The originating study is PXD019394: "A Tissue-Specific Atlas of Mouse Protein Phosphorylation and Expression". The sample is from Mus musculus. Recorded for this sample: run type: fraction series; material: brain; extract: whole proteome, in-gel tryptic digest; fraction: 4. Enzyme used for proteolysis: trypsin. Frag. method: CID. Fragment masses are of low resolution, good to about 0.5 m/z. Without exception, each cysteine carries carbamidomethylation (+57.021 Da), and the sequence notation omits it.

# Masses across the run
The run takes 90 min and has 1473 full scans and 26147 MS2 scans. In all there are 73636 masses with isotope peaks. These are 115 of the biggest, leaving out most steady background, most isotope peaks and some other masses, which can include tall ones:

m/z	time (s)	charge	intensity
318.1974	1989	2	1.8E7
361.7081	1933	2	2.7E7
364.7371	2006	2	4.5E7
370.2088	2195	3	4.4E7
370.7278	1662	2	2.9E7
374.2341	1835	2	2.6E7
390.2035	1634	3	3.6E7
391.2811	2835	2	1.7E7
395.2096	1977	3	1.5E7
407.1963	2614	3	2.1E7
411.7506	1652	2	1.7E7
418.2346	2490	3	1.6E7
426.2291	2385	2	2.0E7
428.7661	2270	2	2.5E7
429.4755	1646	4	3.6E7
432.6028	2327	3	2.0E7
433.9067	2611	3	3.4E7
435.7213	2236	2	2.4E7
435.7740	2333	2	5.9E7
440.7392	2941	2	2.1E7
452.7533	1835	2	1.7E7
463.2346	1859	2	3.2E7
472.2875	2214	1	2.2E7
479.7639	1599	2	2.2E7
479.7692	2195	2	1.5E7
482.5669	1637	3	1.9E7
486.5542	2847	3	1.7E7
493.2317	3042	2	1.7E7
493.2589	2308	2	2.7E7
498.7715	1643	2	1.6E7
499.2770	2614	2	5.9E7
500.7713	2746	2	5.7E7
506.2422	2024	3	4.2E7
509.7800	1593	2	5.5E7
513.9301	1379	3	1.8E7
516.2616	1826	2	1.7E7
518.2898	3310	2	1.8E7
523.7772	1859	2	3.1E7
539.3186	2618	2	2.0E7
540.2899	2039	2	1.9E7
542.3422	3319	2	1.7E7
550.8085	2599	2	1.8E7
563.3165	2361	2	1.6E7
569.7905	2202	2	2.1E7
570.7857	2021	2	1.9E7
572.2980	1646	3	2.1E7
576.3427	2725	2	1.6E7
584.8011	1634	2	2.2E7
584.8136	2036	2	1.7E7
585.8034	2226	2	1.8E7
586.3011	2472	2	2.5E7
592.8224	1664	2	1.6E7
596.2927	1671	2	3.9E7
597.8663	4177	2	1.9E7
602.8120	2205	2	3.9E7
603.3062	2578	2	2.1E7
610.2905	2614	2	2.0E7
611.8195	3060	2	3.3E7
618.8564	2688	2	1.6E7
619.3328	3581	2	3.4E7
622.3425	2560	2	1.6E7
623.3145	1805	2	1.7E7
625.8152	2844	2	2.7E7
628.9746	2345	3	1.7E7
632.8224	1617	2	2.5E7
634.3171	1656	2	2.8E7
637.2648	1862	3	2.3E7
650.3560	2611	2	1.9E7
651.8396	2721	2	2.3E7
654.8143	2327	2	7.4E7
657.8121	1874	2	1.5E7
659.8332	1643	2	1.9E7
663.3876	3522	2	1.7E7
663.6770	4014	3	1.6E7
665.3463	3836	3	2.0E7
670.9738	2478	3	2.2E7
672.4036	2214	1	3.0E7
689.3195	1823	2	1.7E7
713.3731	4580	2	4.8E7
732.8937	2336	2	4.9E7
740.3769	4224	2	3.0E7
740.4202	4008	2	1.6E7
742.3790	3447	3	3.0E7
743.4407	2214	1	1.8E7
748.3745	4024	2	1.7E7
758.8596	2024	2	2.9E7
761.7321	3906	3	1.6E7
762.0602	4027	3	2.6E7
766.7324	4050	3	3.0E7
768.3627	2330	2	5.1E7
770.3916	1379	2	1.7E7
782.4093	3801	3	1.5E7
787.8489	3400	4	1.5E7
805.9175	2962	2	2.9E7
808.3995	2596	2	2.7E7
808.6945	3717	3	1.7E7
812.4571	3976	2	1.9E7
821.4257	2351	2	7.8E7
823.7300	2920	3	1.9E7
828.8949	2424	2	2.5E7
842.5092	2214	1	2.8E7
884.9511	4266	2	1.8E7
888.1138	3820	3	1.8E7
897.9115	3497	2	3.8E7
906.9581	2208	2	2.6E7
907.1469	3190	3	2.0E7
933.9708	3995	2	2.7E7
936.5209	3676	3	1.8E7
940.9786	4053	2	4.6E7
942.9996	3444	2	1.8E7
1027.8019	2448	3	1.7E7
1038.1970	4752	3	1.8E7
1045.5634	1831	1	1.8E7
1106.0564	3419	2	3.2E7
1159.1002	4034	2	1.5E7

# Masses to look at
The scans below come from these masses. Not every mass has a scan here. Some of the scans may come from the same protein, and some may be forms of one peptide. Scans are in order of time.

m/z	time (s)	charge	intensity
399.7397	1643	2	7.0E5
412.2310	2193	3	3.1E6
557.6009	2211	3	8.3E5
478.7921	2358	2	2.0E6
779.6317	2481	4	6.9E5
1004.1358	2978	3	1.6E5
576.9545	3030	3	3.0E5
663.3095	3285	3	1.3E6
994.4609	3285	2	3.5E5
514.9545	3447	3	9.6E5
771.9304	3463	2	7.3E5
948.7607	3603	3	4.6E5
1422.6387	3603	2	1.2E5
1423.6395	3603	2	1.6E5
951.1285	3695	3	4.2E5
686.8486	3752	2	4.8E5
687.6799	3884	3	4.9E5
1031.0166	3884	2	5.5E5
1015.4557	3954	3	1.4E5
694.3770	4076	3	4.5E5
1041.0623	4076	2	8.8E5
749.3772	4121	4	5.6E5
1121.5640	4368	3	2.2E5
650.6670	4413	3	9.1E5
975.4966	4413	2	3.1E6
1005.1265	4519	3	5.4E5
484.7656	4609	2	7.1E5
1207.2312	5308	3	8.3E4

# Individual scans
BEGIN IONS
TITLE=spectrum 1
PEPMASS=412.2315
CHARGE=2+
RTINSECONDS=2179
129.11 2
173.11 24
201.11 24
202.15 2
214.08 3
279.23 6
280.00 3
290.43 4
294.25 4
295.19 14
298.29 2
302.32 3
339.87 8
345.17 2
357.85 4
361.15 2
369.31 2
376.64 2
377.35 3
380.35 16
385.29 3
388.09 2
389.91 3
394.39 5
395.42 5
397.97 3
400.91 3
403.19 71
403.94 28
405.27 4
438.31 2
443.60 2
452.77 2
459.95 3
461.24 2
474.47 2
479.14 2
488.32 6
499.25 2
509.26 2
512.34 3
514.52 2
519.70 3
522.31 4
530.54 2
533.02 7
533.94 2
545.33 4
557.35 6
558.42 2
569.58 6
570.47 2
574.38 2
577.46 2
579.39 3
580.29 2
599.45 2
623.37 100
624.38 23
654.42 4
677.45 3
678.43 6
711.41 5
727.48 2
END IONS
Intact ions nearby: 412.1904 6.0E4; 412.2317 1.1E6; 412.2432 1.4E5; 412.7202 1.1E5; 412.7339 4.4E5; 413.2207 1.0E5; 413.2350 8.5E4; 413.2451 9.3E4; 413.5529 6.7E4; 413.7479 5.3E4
Rank 1: TVTVEFK
Confidence in the match: tentative
From: Sec24 related gene family, member C (S. cerevisiae) (Sec24c, Q8CGF4), if the peptide is right
Assigned peaks: 623.37: y5, 403.19: prec-18^2, 173.11: a2, 201.11: b2, 624.38: y5+i, 522.31: y4, 405.27: y3-18, 294.25: y2, 512.34: b5-18, 677.45: b6, 302.32: b3

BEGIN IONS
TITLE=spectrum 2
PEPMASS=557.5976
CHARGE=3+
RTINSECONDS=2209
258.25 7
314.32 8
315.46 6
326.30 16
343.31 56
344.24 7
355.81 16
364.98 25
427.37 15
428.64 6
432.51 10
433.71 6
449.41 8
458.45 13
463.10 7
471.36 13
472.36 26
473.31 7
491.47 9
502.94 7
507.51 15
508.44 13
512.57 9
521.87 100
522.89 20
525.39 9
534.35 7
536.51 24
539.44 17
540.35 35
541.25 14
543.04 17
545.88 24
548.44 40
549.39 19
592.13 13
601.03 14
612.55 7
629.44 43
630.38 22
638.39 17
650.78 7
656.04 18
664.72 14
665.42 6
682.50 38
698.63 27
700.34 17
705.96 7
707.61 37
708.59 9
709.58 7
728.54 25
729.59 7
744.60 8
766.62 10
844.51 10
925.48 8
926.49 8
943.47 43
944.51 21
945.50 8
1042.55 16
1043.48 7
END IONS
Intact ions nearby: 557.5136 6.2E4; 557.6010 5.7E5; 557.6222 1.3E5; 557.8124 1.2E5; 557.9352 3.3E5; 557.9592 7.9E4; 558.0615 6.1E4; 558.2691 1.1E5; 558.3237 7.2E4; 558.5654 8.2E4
Rank 1: AWGNNQ[Deamidated]DGVVASQPAR
Confidence in the match: tentative
Alternatives: AWGNN[Deamidated]QDGVVASQPAR, doubtful; AWGN[Deamidated]NQDGVVASQPAR, doubtful
The site of the modification is ambiguous.
From: Synaptosomal-associated protein 25 (Snap25, P60879)
Assigned peaks, assuming the first: 521.87: b10^2, 343.31: y3, 629.44: y6, 943.47: b9, 548.44: b11-18^2, 707.61: y14^2, 540.35: y5-18, 472.36: b9^2, 728.54: y7, 364.98: y7^2, 630.38: y6+i, 944.51: b9+i, 656.04: b13-18^2, 326.30: y3-17, 1042.55: b10, 601.03: b12^2, 541.25: y5-18+i, 471.36: y4, 844.51: b8, 491.47: y10-18^2, 525.39: b5-18, 925.48: b9-18, 1043.48: b10+i, 258.25: b2, 729.59: y7+i

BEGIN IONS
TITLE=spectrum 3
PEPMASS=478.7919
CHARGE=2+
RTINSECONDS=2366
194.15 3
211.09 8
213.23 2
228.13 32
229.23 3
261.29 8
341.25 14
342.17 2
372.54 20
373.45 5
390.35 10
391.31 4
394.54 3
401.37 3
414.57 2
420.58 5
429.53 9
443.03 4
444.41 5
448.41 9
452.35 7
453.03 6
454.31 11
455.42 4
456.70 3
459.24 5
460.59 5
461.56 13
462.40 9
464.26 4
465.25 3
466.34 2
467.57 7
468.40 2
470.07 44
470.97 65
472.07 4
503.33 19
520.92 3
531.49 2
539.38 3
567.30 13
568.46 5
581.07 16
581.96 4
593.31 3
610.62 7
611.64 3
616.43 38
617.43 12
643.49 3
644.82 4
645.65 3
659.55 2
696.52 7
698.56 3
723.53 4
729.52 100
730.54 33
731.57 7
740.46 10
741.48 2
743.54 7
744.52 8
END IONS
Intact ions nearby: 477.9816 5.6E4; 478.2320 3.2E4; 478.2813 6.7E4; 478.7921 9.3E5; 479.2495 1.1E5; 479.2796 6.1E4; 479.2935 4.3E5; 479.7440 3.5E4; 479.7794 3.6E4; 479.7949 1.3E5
Rank 1: VQILIENK
Confidence in the match: confident
From: Small G protein signaling modulator 1 (Sgsm1, Q8BPQ7)
Assigned peaks: 729.52: y6, 470.07: prec-18^2, 616.43: y5, 730.54: y6+i, 228.13: b2, 503.33: y4, 341.25: b3, 567.30: b5, 617.43: y5+i, 454.31: b4, 390.35: y3, 429.53: y7^2, 261.29: y2, 211.09: b2-17, 696.52: b6, 568.46: b5+i, 455.42: b4+i

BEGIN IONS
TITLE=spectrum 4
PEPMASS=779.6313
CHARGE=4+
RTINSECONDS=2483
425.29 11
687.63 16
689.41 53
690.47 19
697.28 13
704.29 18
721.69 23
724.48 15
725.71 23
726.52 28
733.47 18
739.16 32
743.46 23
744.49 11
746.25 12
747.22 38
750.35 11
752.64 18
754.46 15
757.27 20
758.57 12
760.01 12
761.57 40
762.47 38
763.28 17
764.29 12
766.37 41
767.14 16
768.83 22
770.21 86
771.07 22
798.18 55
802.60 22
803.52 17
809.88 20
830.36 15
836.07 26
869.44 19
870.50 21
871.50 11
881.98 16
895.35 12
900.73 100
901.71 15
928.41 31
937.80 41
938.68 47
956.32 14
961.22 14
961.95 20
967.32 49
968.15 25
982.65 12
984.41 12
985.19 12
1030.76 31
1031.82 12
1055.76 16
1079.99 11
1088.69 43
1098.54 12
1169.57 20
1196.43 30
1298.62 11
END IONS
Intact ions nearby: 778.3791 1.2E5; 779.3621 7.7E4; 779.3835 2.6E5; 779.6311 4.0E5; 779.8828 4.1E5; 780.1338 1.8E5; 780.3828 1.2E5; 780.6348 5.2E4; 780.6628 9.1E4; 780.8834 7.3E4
Rank 1: TNSIGHNPPHWGAERPFYNHLGGNQVSK at M+1
Confidence in the match: tentative
Alternatives: TNSIGHNPPHWGAERPFYN[Deamidated]HLGGNQVSK, doubtful; TNSIGHNPPHWGAERPFYNHLGGN[Deamidated]QVSK, doubtful; TN[Deamidated]SIGHNPPHWGAERPFYNHLGGNQVSK, doubtful
The 1 Da shift has two readings: isotope or deamidation.
From: Adenylate cyclase type 5 (Adcy5, P84309)
Assigned peaks, assuming the first: 900.73: y24^3, 689.41: y7, 967.32: y26^3, 1088.69: b19^2, 937.80: y17^2, 1030.76: y18^2, 1196.43: y21^2, 836.07: y22^3, 802.60: y8, 690.47: y7+i, 687.63: y18^3, 724.48: b7, 1298.62: b12

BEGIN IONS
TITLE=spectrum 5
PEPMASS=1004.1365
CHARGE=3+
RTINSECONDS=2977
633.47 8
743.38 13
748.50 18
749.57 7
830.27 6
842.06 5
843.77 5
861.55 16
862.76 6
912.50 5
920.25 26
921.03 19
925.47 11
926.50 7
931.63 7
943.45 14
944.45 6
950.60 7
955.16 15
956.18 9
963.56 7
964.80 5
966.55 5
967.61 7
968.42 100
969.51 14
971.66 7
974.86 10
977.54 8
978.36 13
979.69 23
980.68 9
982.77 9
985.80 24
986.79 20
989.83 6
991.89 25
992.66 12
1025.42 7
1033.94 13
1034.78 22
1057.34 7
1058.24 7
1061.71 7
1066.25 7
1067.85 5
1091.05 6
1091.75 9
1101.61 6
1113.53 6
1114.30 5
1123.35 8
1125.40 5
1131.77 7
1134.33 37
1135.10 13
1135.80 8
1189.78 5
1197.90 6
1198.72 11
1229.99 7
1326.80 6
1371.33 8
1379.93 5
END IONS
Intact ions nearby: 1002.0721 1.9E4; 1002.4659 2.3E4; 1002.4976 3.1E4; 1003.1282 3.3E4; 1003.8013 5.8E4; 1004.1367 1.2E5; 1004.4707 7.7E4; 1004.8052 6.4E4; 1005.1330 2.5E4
Rank 1: unknown

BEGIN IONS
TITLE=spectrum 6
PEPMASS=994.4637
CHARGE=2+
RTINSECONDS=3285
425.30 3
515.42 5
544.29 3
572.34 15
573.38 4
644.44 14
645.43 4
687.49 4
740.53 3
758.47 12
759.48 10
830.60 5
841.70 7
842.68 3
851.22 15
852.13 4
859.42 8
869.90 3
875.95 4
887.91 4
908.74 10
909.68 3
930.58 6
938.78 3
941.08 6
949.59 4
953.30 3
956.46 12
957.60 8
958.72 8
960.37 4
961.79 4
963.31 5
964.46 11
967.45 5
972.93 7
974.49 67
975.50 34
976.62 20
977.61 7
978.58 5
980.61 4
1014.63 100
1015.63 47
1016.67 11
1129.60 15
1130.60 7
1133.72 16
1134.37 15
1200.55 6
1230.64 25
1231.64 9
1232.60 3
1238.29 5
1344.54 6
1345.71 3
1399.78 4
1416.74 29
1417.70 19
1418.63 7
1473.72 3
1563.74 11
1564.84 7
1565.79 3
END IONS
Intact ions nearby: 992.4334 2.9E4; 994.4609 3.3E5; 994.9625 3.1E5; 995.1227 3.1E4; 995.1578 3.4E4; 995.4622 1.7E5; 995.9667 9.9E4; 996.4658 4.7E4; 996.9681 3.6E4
Rank 1: TADHFWTDPSADELVQR
Confidence in the match: confident
From: Small G protein signaling modulator 1 (Sgsm1, Q8BPQ7)
Assigned peaks: 1014.63: y9, 974.49: b8, 1015.63: y9+i, 975.50: b8+i, 1416.74: y12, 1230.64: y11, 1417.70: y12+i, 851.22: y14^2, 1129.60: y10, 572.34: b5, 644.44: y5, 956.46: b8-18, 758.47: b6, 1563.74: y13, 908.74: y15^2, 759.48: y6, 1231.64: y11+i, 957.60: b8-18+i, 859.42: b7, 1564.84: y13+i, 1344.54: b12, 515.42: y4, 830.60: y7, 645.43: y5+i, 573.38: b5+i, 1399.78: y12-17, 425.30: b4, 1345.71: b12+i, 1473.72: b13, 544.29: a5

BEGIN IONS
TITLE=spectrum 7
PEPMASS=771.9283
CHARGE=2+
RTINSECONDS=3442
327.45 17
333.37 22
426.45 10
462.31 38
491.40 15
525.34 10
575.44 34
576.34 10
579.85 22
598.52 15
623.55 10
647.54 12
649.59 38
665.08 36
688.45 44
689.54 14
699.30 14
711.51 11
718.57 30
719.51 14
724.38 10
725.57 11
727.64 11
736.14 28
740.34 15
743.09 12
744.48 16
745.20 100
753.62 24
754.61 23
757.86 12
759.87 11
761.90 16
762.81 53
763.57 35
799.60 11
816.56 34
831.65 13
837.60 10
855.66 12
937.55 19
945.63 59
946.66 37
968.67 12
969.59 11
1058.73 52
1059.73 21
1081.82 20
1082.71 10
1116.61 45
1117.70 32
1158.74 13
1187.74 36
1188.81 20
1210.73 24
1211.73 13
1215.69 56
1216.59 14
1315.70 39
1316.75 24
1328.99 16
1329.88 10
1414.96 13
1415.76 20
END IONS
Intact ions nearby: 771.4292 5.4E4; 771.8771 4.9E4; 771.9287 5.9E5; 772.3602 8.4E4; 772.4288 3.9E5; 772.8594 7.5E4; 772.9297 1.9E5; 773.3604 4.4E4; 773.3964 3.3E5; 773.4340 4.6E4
Rank 1: KVQELEQLIESAR
Confidence in the match: confident
From: Small G protein signaling modulator 1 (Sgsm1, Q8BPQ7)
Assigned peaks: 945.63: y8, 762.81: prec-18^2, 1058.73: y9, 688.45: y6, 1315.70: y11, 462.31: y4, 649.59: b11^2 or y11-18^2, 946.66: y8+i, 1187.74: y10, 575.44: y5, 816.56: y7, 1210.73: b10, 1316.75: y11+i, 333.37: y3, 1059.73: y9+i, 1188.81: y10+i, 1081.82: b9, 598.52: b5, 689.54: y6+i, 1211.73: b10+i, 1414.96: y12, 855.66: b7, 968.67: b8, 727.64: b6, 837.60: b7-18, 1082.71: b9+i, 576.34: y5+i

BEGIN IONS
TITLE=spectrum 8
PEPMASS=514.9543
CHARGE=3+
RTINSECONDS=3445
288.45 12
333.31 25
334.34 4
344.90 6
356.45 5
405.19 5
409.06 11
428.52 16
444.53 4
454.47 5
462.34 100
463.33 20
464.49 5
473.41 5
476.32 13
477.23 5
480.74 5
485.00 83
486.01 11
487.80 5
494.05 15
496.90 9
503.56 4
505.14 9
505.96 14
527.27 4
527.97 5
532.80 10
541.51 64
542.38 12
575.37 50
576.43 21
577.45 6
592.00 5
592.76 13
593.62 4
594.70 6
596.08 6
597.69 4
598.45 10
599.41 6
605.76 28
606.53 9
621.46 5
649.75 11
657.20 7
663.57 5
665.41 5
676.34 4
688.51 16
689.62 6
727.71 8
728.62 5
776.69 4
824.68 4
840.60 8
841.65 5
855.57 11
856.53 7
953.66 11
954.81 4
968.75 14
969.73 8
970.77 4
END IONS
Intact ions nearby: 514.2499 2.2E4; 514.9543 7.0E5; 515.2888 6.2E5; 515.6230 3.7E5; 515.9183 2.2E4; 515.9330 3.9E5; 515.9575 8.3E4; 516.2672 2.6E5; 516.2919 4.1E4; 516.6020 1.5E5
Same neutral mass as scan 7, at another charge and at about the same time. Shared peaks include scan 7's b5, b7, b8, y3, y4, y5 and y6.
Rank 1: KVQELEQLIESAR
Confidence in the match: confident
From: Small G protein signaling modulator 1 (Sgsm1, Q8BPQ7)
Assigned peaks: 462.34: y4, 485.00: b8^2, 541.51: b9^2, 575.37: y5, 333.31: y3, 576.43: y5+i, 463.33: y4+i, 688.51: y6, 428.52: b7^2, 968.75: b8, 288.45: y5^2, 409.06: y7^2, 855.57: b7, 598.45: b5, 969.73: b8+i, 856.53: b7+i, 689.62: y6+i, 344.90: y6^2, 356.45: b3, 473.41: y8^2

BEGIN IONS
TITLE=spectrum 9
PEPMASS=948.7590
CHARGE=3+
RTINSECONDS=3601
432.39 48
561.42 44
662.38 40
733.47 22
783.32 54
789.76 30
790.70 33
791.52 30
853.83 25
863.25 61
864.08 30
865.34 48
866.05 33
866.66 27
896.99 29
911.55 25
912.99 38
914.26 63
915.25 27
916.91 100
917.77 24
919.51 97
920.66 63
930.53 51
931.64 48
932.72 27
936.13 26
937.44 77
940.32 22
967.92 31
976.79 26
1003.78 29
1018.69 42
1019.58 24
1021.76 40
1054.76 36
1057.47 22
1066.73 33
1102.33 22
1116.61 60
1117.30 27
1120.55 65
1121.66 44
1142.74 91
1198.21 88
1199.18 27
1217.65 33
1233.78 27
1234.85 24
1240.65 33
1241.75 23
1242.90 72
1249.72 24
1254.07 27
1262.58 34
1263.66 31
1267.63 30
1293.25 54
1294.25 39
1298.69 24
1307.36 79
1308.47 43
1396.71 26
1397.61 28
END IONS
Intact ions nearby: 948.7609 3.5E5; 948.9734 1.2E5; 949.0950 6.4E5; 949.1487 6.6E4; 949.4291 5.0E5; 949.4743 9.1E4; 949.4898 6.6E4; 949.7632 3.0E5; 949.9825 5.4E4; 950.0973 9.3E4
Rank 1: LQSDSSSSTQVFESVDEVEQTEAEGR
Confidence in the match: fairly confident
From: Small G protein signaling modulator 1 (Sgsm1, Q8BPQ7)
Assigned peaks: 919.51: y8, 1142.74: b21^2, 1307.36: b24^2, 1242.90: b23^2, 1120.55: b11, 914.26: b17^2, 920.66: y8+i, 863.25: y15^2, 432.39: y4, 1121.66: b11+i, 561.42: y5, 1018.69: y9, 1021.76: b10, 662.38: y6, 1262.58: y11, 790.70: y7, 1263.66: y11+i, 1267.63: b12, 789.76: y14^2, 1397.61: b13+i, 1233.78: b23-18^2, 1396.71: b13, 976.79: y17^2, 1019.58: y9+i, 1249.72: b12-18 or y23-18^2, 733.47: b14-18^2

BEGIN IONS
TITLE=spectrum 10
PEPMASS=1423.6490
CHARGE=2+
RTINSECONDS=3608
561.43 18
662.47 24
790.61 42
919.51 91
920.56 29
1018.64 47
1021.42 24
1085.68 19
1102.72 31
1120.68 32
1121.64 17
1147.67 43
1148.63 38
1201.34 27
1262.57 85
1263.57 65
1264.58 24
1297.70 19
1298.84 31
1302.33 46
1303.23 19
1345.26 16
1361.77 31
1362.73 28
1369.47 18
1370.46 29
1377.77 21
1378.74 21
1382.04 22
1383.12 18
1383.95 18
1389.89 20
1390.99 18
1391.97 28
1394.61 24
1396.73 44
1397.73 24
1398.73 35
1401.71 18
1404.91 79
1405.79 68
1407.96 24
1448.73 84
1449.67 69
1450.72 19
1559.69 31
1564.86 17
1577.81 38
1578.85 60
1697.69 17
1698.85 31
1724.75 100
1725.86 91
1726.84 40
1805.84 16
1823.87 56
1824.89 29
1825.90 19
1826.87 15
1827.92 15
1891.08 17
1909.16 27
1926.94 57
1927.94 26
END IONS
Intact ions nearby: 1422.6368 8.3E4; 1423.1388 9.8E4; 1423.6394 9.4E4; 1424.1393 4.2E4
Rank 1: LQSDSSSSTQVFESVDEVEQTEAEGR at M+2
Confidence in the match: confident
From: Small G protein signaling modulator 1 (Sgsm1, Q8BPQ7)
Assigned peaks: 1724.75: y15, 919.51: y8, 1725.86: y15+i, 1262.57: y11, 1448.73: y13, 1449.67: y13+i, 1263.57: y11+i, 1823.87: y16, 1018.64: y9, 1302.33: y24^2, 1396.73: b13, 1147.67: y10, 790.61: y7, 1148.63: y10+i, 1577.81: y14, 1120.68: b11, 1102.72: b11-18, 1361.77: y12, 1824.89: y16+i, 920.56: y8+i, 1362.73: y12+i, 1201.34: y22^2, 1021.42: b10, 1397.73: b13+i, 662.47: y6, 561.43: y5, 1121.64: b11+i, 1564.86: b15-18, 1697.69: b16, 1805.84: y16-18

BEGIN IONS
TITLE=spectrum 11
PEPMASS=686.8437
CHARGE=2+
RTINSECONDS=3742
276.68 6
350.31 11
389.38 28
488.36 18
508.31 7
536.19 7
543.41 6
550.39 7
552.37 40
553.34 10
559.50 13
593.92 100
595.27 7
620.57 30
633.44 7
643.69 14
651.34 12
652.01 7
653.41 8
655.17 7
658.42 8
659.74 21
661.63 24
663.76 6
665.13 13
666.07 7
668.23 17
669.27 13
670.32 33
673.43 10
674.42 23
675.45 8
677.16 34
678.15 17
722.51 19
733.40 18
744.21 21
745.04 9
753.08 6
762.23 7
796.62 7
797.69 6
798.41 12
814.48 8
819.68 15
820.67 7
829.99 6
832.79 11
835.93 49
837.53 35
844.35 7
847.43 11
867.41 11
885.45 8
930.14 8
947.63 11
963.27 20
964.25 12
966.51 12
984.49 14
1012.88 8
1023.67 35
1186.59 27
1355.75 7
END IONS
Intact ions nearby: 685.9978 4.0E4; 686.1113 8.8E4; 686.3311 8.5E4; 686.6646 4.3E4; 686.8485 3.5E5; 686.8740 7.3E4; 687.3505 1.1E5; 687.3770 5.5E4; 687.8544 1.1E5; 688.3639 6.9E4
Rank 1: SVYWDYAVTIR
Confidence in the match: fairly confident
From: Small G protein signaling modulator 1 (Sgsm1, Q8BPQ7)
Assigned peaks: 593.92: y9^2, 837.53: y7, 1023.67: y8, 389.38: y3, 1186.59: y9, 722.51: y6, 488.36: y4, 984.49: b8, 643.69: y10^2, 559.50: y5, 651.34: b5, 966.51: b8-18, 867.41: b7-18, 350.31: b3, 885.45: b7, 814.48: b6, 536.19: b4, 633.44: b5-18, 508.31: a4

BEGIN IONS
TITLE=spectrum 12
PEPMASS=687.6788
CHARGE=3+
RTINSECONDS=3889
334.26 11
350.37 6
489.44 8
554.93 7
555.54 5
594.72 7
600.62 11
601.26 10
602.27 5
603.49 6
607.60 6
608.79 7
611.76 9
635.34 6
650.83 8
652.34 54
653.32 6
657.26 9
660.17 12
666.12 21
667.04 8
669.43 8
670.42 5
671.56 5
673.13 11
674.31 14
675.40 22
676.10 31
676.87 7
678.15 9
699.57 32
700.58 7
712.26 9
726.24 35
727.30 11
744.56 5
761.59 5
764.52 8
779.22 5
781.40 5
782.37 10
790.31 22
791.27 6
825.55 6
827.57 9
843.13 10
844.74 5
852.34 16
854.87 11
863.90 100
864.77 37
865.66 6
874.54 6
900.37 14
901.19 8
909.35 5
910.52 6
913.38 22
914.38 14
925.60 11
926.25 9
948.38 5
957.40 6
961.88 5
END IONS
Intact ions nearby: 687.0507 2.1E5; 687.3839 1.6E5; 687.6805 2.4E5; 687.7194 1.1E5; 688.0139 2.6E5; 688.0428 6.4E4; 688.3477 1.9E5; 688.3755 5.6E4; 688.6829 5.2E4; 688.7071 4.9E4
Rank 1: DENPFASLTATSQPIATAAR
Confidence in the match: confident
From: Ubiquitin conjugation factor E4 B (Ube4b, Q9ES00)
Assigned peaks: 863.90: b17-18^2, 699.57: y7, 852.34: y17^2, 674.31: b6, 843.13: y17-18^2, 827.57: y8, 657.26: b6-17, 489.44: y5, 700.58: y7+i, 874.54: b8

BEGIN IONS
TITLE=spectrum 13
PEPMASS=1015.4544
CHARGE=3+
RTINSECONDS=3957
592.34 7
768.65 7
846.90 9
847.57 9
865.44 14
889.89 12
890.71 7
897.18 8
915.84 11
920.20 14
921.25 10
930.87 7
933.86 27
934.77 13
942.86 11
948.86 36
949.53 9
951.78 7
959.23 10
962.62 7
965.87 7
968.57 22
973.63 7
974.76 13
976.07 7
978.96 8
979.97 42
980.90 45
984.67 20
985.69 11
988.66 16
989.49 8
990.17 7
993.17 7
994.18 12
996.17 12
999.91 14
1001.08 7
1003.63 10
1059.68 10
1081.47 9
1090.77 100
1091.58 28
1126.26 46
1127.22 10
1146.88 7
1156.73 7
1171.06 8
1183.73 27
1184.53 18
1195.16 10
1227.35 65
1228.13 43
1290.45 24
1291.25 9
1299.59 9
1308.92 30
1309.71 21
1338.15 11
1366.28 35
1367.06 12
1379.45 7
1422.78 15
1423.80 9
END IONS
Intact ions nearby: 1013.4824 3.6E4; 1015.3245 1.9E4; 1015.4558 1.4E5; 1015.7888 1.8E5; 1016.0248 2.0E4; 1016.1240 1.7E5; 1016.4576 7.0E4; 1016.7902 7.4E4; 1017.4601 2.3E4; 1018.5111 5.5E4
Rank 1: AEIDYSDAPDEFRDPLM[Oxidation]DTLM[Oxidation]TDPVR
Confidence in the match: confident
From: Ubiquitin conjugation factor E4 B (Ube4b, Q9ES00)
Assigned peaks: 1090.77: y18^2, 1227.35: y21^2, 1126.26: y19^2, 948.86: y24^3, 1366.28: y23^2, 1308.92: y22^2, 1183.73: y20^2, 984.67: y16^2, 1422.78: y24^2, 920.20: y15^2, 865.44: b8, 846.90: y14^2, 847.57: y7, 962.62: b9, 592.34: b5, 768.65: y13^2

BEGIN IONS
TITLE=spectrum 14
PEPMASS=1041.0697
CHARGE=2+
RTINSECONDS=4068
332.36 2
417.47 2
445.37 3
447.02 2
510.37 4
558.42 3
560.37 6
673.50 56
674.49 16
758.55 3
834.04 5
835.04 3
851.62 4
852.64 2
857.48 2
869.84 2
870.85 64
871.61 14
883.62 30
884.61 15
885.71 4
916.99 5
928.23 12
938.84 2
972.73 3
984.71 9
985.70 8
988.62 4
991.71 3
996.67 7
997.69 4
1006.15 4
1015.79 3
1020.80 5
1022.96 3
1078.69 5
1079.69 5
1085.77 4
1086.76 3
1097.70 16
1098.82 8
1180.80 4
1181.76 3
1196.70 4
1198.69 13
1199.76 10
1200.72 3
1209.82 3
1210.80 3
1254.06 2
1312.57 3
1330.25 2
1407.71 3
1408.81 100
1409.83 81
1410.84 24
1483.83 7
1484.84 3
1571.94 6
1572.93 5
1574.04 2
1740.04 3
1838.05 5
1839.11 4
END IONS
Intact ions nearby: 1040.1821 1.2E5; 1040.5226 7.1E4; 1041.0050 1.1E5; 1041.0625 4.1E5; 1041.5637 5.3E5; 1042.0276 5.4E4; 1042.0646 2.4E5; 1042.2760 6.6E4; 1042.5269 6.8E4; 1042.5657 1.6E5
Rank 1: ILDPAYPDVTLPLNSEVPK
Confidence in the match: fairly confident
From: Ubiquitin conjugation factor E4 B (Ube4b, Q9ES00)
Assigned peaks: 1408.81: y13, 1409.83: y13+i, 870.85: y16^2, 673.50: y6 or b6, 883.62: y8, 1097.70: y10, 884.61: y8+i, 1198.69: b11, 928.23: y17^2, 1199.76: b11+i, 984.71: y18^2 or b9, 1098.82: y10+i, 996.67: y9, 1571.94: y14, 1079.69: y10-18, 1572.93: y14+i, 1085.77: b10, 1180.80: b11-18, 997.69: y9+i, 1196.70: y11, 510.37: b5, 1086.76: b10+i, 1740.04: y16, 1181.76: b11-18+i, 857.48: a8

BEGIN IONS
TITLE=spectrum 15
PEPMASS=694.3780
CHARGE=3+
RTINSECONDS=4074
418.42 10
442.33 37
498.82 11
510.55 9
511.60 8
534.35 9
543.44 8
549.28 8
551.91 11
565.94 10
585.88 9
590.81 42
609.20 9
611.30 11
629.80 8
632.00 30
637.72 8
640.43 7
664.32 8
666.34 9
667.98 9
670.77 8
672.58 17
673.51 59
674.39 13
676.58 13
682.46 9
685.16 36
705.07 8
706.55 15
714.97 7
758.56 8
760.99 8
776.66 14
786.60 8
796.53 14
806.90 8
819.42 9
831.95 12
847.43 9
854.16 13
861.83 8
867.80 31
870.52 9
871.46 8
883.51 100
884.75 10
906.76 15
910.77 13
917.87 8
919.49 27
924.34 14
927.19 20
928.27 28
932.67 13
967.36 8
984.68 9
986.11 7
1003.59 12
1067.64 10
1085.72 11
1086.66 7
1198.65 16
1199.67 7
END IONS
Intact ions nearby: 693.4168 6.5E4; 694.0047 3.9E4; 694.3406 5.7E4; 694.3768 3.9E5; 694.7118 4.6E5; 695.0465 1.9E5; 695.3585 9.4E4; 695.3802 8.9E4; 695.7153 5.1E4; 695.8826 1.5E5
The same neutral mass as scan 14, in a different charge state and at about the same time. The peaks in common include scan 14's b5, b10, b11, y8 and y17^2.
Rank 1: ILDPAYPDVTLPLNSEVPK
Confidence in the match: fairly confident
From: Ubiquitin conjugation factor E4 B (Ube4b, Q9ES00)
Assigned peaks: 883.51: y8, 673.51: y6 or b6, 590.81: b11-18^2, 442.33: y8^2, 928.27: y17^2, 1198.65: b11, 796.53: b15-18^2, 910.77: b17-18^2, 498.82: y9^2, 1085.72: b10, 1067.64: b10-18, 534.35: b10-18^2, 510.55: b5, 984.68: y18^2 or b9, 543.44: b10^2, 549.28: y10^2, 1086.66: b10+i, 1199.67: b11+i

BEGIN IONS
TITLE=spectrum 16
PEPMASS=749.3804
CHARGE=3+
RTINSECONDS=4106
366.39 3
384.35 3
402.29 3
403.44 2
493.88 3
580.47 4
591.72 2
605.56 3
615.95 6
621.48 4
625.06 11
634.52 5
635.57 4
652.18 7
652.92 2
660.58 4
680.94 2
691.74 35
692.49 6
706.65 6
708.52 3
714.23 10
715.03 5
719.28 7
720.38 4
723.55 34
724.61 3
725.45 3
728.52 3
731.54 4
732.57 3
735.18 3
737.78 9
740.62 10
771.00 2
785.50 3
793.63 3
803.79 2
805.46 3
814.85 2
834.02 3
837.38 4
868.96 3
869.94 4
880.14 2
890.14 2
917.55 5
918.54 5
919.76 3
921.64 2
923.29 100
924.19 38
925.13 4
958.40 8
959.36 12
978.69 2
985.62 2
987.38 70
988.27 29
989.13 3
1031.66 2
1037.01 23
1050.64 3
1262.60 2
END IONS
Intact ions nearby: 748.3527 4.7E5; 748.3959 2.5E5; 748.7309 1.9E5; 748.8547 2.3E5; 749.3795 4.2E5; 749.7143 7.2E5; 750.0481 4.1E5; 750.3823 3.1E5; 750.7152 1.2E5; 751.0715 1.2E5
Rank 1: no confident match

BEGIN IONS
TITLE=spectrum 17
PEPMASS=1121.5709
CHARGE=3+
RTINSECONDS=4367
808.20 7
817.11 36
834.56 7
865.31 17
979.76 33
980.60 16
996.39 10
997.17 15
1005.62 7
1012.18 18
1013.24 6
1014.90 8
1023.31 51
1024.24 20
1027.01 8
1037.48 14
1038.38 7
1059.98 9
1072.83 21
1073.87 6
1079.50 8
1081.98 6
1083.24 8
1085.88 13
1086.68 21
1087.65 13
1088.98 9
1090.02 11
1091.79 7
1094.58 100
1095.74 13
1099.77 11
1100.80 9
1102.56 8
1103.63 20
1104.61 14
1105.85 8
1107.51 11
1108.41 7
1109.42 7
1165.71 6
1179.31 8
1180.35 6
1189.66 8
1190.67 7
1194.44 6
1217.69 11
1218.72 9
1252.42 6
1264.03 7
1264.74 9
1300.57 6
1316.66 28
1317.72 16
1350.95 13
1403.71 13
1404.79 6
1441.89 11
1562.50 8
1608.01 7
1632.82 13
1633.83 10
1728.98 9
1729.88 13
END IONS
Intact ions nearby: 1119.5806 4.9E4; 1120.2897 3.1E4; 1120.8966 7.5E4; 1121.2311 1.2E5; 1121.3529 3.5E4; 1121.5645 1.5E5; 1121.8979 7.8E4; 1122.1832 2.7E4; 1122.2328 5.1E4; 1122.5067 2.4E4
Rank 1: THLSALVNHMIVSPDLPCDAGQGLTASIWEK at M+2
Confidence in the match: fairly confident
From: Small G protein signaling modulator 1 (Sgsm1, Q8BPQ7)
Assigned peaks: 1023.31: y19^2, 817.11: y15^2, 979.76: y18^2, 1316.66: b12, 1086.68: b20^2 or b10-18, 1072.83: y20^2, 865.31: b16^2, 1317.72: b12+i, 1403.71: b13, 1632.82: y15, 1217.69: b11, 1633.83: y15+i, 1728.98: b16, 1218.72: b11+i, 1189.66: y11, 1179.31: b22^2, 1608.01: b30^2, 1190.67: y11+i, 1264.03: b24^2, 834.56: y7, 1404.79: b13+i

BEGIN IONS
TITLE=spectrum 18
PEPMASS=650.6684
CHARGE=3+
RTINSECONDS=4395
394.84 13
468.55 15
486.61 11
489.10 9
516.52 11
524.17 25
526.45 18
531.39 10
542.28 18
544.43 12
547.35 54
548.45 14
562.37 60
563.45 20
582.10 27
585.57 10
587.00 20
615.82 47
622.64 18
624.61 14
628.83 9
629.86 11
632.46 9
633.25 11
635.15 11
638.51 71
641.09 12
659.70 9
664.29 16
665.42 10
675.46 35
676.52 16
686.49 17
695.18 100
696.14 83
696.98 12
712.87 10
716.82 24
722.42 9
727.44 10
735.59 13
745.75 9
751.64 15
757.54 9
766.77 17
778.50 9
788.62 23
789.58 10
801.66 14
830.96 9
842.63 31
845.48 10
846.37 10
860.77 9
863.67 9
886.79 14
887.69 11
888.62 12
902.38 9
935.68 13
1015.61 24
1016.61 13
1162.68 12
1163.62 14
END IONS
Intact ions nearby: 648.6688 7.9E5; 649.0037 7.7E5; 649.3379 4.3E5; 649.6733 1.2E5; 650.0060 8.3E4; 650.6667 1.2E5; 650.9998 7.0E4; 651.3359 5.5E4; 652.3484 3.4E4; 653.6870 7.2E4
Rank 1: ETETVFAPVIQAGM[Oxidation]EALK
Confidence in the match: confident
From: Sec24 related gene family, member C (S. cerevisiae) (Sec24c, Q8CGF4)
Assigned peaks: 587.00: y11^2, 622.64: y12^2, 542.28: b5-18, 664.29: y6, 544.43: b10^2, 846.37: y8-17 or b16^2, 778.50: b7, 860.77: y16^2, 489.10: y9^2, 745.75: y14^2 or b14^2

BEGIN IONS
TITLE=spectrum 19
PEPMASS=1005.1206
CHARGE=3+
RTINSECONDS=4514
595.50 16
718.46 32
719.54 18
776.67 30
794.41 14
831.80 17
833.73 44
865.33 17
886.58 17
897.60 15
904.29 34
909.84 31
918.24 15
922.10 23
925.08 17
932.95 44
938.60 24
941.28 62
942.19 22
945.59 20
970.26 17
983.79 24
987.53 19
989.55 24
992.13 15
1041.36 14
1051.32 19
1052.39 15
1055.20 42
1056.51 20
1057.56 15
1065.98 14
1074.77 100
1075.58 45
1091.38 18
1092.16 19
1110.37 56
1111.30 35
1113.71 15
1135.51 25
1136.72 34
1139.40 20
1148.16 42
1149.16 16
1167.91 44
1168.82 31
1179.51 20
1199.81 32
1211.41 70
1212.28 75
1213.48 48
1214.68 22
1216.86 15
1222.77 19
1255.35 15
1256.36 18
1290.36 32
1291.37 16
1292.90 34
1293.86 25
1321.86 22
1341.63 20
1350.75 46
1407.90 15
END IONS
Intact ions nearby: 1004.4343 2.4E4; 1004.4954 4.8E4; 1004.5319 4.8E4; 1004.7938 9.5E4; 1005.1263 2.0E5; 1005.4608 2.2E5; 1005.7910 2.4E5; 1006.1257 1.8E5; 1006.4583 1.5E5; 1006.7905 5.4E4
Against scan 13, the neutral mass is about 31.00 Da lighter. Shared peaks include scan 13's b8. Shifted by that mass, divided by the ion's charge: that scan's y15^2 to 904.29, y18^2 to 1074.77, y19^2 to 1110.37, y20^2 to 1167.91, y21^2 to 1211.41.
Rank 1: AEIDYSDAPDEFRDPLMDTLMTDPVR[Deamidated]
Confidence in the match: leaning
From: Ubiquitin conjugation factor E4 B (Ube4b, Q9ES00), if the peptide is right
Assigned peaks: 1074.77: y18^2, 1211.41: y21^2, 1110.37: y19^2, 1350.75: y23^2, 1167.91: y20^2, 1148.16: b20^2, 904.29: y15^2, 1292.90: y22^2 or y11, 938.60: y24^3, 983.79: b17^2, 1321.86: b23^2, 1179.51: y10, 1091.38: b19^2, 865.33: b8, 918.24: b16^2, 1041.36: b18^2, 794.41: b7

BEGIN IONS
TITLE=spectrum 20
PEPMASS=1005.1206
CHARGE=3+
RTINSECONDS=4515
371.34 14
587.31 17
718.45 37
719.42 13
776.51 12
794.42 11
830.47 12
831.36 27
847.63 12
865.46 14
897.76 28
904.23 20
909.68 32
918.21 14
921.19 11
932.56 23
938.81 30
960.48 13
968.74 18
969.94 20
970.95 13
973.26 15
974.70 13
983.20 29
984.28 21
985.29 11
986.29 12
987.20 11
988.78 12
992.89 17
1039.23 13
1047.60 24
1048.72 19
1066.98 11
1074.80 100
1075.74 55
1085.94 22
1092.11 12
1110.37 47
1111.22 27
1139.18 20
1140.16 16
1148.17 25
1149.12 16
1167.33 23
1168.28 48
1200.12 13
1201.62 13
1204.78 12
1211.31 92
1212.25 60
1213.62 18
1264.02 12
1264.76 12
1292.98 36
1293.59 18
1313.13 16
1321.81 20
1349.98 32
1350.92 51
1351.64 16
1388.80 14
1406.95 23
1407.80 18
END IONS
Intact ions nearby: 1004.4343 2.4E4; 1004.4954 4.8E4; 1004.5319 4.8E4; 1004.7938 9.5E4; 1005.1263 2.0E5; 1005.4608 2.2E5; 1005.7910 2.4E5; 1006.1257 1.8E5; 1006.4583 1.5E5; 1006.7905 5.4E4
Rank 1: AEIDYSDAPDEFRDPLMDTLMTDPVR at M+1
Confidence in the match: tentative
From: Ubiquitin conjugation factor E4 B (Ube4b, Q9ES00), if the peptide is right
Assigned peaks: 1074.80: y18^2, 1211.31: y21^2, 1110.37: y19^2, 718.45: y6, 1292.98: y22^2, 1349.98: y23^2, 831.36: y7, 1148.17: b20^2, 1047.60: y9, 932.56: y8, 1406.95: y24^2, 1139.18: b20-18^2, 1321.81: b23^2, 904.23: y15^2, 1048.72: y9+i, 1213.62: b21^2, 968.74: y16^2, 587.31: y5, 865.46: b8, 371.34: y3, 918.21: b16^2, 1388.80: y12, 719.42: y6+i, 974.70: b17-18^2, 1264.02: b22^2, 1204.78: b21-18^2, 830.47: y14^2, 794.42: b7

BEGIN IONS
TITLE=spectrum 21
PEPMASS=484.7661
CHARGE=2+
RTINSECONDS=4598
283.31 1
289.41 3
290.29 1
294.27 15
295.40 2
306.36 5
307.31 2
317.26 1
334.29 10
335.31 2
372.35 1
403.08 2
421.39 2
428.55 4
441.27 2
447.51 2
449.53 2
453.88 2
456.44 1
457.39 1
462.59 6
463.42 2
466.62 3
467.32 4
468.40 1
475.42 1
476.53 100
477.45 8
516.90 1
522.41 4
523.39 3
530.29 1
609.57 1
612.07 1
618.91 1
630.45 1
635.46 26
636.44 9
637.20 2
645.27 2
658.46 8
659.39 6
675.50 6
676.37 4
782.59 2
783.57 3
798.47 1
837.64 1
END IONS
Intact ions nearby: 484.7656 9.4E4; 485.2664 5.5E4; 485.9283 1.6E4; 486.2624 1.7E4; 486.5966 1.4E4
Rank 1: WFLLDFK
Confidence in the match: fairly confident
From: Small G protein signaling modulator 1 (Sgsm1, Q8BPQ7) (or a close relative)
Assigned peaks: 635.46: y5, 294.27: y2, 334.29: b2, 636.44: y5+i, 658.46: b5-17, 675.50: b5, 306.36: a2, 522.41: y4

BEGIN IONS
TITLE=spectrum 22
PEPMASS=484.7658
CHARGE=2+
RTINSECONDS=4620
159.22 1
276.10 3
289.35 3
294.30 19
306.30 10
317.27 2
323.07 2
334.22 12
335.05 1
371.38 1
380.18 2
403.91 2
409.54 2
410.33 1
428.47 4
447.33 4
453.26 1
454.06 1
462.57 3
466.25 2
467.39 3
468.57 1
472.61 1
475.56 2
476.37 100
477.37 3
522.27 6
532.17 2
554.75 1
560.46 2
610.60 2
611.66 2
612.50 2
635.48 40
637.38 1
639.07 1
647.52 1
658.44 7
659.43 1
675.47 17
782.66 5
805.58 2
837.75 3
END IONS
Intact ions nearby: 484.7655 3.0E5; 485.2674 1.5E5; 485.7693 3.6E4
The same precursor as scan 21 and at about the same time. The peaks in common include scan 21's b2, b5, y2, y4 and y5.
Rank 1: WFLLDFK
Confidence in the match: confident
From: Small G protein signaling modulator 1 (Sgsm1, Q8BPQ7) (or a close relative)
Assigned peaks: 635.48: y5, 294.30: y2, 675.47: b5, 334.22: b2, 306.30: a2, 658.44: b5-17, 522.27: y4, 782.66: y6, 447.33: b3, 560.46: b4, 659.43: b5-17+i

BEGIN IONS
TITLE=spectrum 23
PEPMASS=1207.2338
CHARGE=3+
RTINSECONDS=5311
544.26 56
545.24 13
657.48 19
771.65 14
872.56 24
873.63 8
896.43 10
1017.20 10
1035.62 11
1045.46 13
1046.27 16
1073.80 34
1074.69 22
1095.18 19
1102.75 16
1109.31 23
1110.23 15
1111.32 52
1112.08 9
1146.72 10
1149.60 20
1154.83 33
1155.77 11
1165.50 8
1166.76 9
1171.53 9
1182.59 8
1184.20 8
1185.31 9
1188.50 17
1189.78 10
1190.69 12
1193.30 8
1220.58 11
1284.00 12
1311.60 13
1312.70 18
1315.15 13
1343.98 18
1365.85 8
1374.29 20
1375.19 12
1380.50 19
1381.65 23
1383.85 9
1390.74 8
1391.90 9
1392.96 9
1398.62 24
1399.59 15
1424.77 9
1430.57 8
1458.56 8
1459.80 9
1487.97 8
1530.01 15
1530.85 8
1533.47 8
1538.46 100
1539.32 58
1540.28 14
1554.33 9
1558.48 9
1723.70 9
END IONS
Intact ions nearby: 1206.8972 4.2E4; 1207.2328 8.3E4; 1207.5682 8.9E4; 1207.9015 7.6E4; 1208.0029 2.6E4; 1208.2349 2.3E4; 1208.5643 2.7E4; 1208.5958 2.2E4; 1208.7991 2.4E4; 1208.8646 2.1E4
Rank 1: NMALFEEEMDTSPM[Oxidation]VSSLLSGLANYTNLPQGSR at M+1
Confidence in the match: fairly confident
From: Solute carrier family 12 member 5 (Slc12a5, Q91V14)
Assigned peaks: 1538.46: b28^2, 544.26: y5, 1111.32: y21^2, 1154.83: y22^2, 872.56: y8, 1398.62: b12, 1381.65: b12-17, 1149.60: y10, 1374.29: b25^2, 657.48: y6, 1380.50: b12-18, 1399.59: b12+i, 771.65: y7, 1311.60: b11, 545.24: y5+i, 1035.62: y9, 1220.58: y11, 896.43: y17^2, 1392.96: y26^2, 1723.70: b15-18, 1424.77: b26^2, 1459.80: y14-18, 873.63: y8+i, 1390.74: y13

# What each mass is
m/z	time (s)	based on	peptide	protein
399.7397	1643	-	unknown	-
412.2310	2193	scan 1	TVTVEFK (only a guess)	Sec24c, if the peptide is right
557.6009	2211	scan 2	AWGNNQ[Deamidated]DGVVASQPAR (site uncertain)	Snap25
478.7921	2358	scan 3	VQILIENK	Sgsm1
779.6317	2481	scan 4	TNSIGHNPPHWGAERPFYNHLGGNQVSK at M+1 (uncertain)	Adcy5
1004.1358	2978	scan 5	unknown	-
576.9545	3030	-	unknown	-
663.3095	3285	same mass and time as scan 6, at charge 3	TADHFWTDPSADELVQR	Sgsm1
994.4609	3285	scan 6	TADHFWTDPSADELVQR	Sgsm1
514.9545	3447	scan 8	KVQELEQLIESAR	Sgsm1
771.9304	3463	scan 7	KVQELEQLIESAR	Sgsm1
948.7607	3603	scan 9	LQSDSSSSTQVFESVDEVEQTEAEGR	Sgsm1
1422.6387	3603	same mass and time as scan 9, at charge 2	LQSDSSSSTQVFESVDEVEQTEAEGR	Sgsm1
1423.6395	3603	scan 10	LQSDSSSSTQVFESVDEVEQTEAEGR at M+2	Sgsm1
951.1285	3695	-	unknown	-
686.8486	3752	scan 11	SVYWDYAVTIR	Sgsm1
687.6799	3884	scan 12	DENPFASLTATSQPIATAAR	Ube4b
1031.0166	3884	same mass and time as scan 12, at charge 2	DENPFASLTATSQPIATAAR	Ube4b
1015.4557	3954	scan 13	AEIDYSDAPDEFRDPLM[Oxidation]DTLM[Oxidation]TDPVR	Ube4b
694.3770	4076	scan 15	ILDPAYPDVTLPLNSEVPK	Ube4b
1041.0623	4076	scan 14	ILDPAYPDVTLPLNSEVPK	Ube4b
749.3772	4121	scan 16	unknown	-
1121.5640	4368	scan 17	THLSALVNHMIVSPDLPCDAGQGLTASIWEK at M+2	Sgsm1
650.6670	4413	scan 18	ETETVFAPVIQAGM[Oxidation]EALK	Sec24c
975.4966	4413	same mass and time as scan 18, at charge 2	ETETVFAPVIQAGM[Oxidation]EALK	Sec24c
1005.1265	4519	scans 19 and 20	AEIDYSDAPDEFRDPLMDTLMTDPVR[Deamidated] (uncertain)	Ube4b, if the peptide is right
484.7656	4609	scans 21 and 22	WFLLDFK	Sgsm1 (or a close relative)
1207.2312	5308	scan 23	NMALFEEEMDTSPM[Oxidation]VSSLLSGLANYTNLPQGSR at M+1	Slc12a5

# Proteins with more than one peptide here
- Scans 3, 6, 7, 8, 9, 10, 11, 17, 21 and 22: 7 peptides of Small G protein signaling modulator 1 (Sgsm1, Q8BPQ7). These scans cover residues 90-102, 187-203, 309-319, 511-541, 665-690, 1001-1007 and 1086-1093 of its 1093 residues. 1 of the peptides could also come from a close relative.
- Scans 12, 13, 14 and 15: 3 peptides of Ubiquitin conjugation factor E4 B (Ube4b, Q9ES00). These scans cover residues 218-237, 728-746 and 1092-1117 of its 1173 residues. Scans 19 and 20 may belong here too.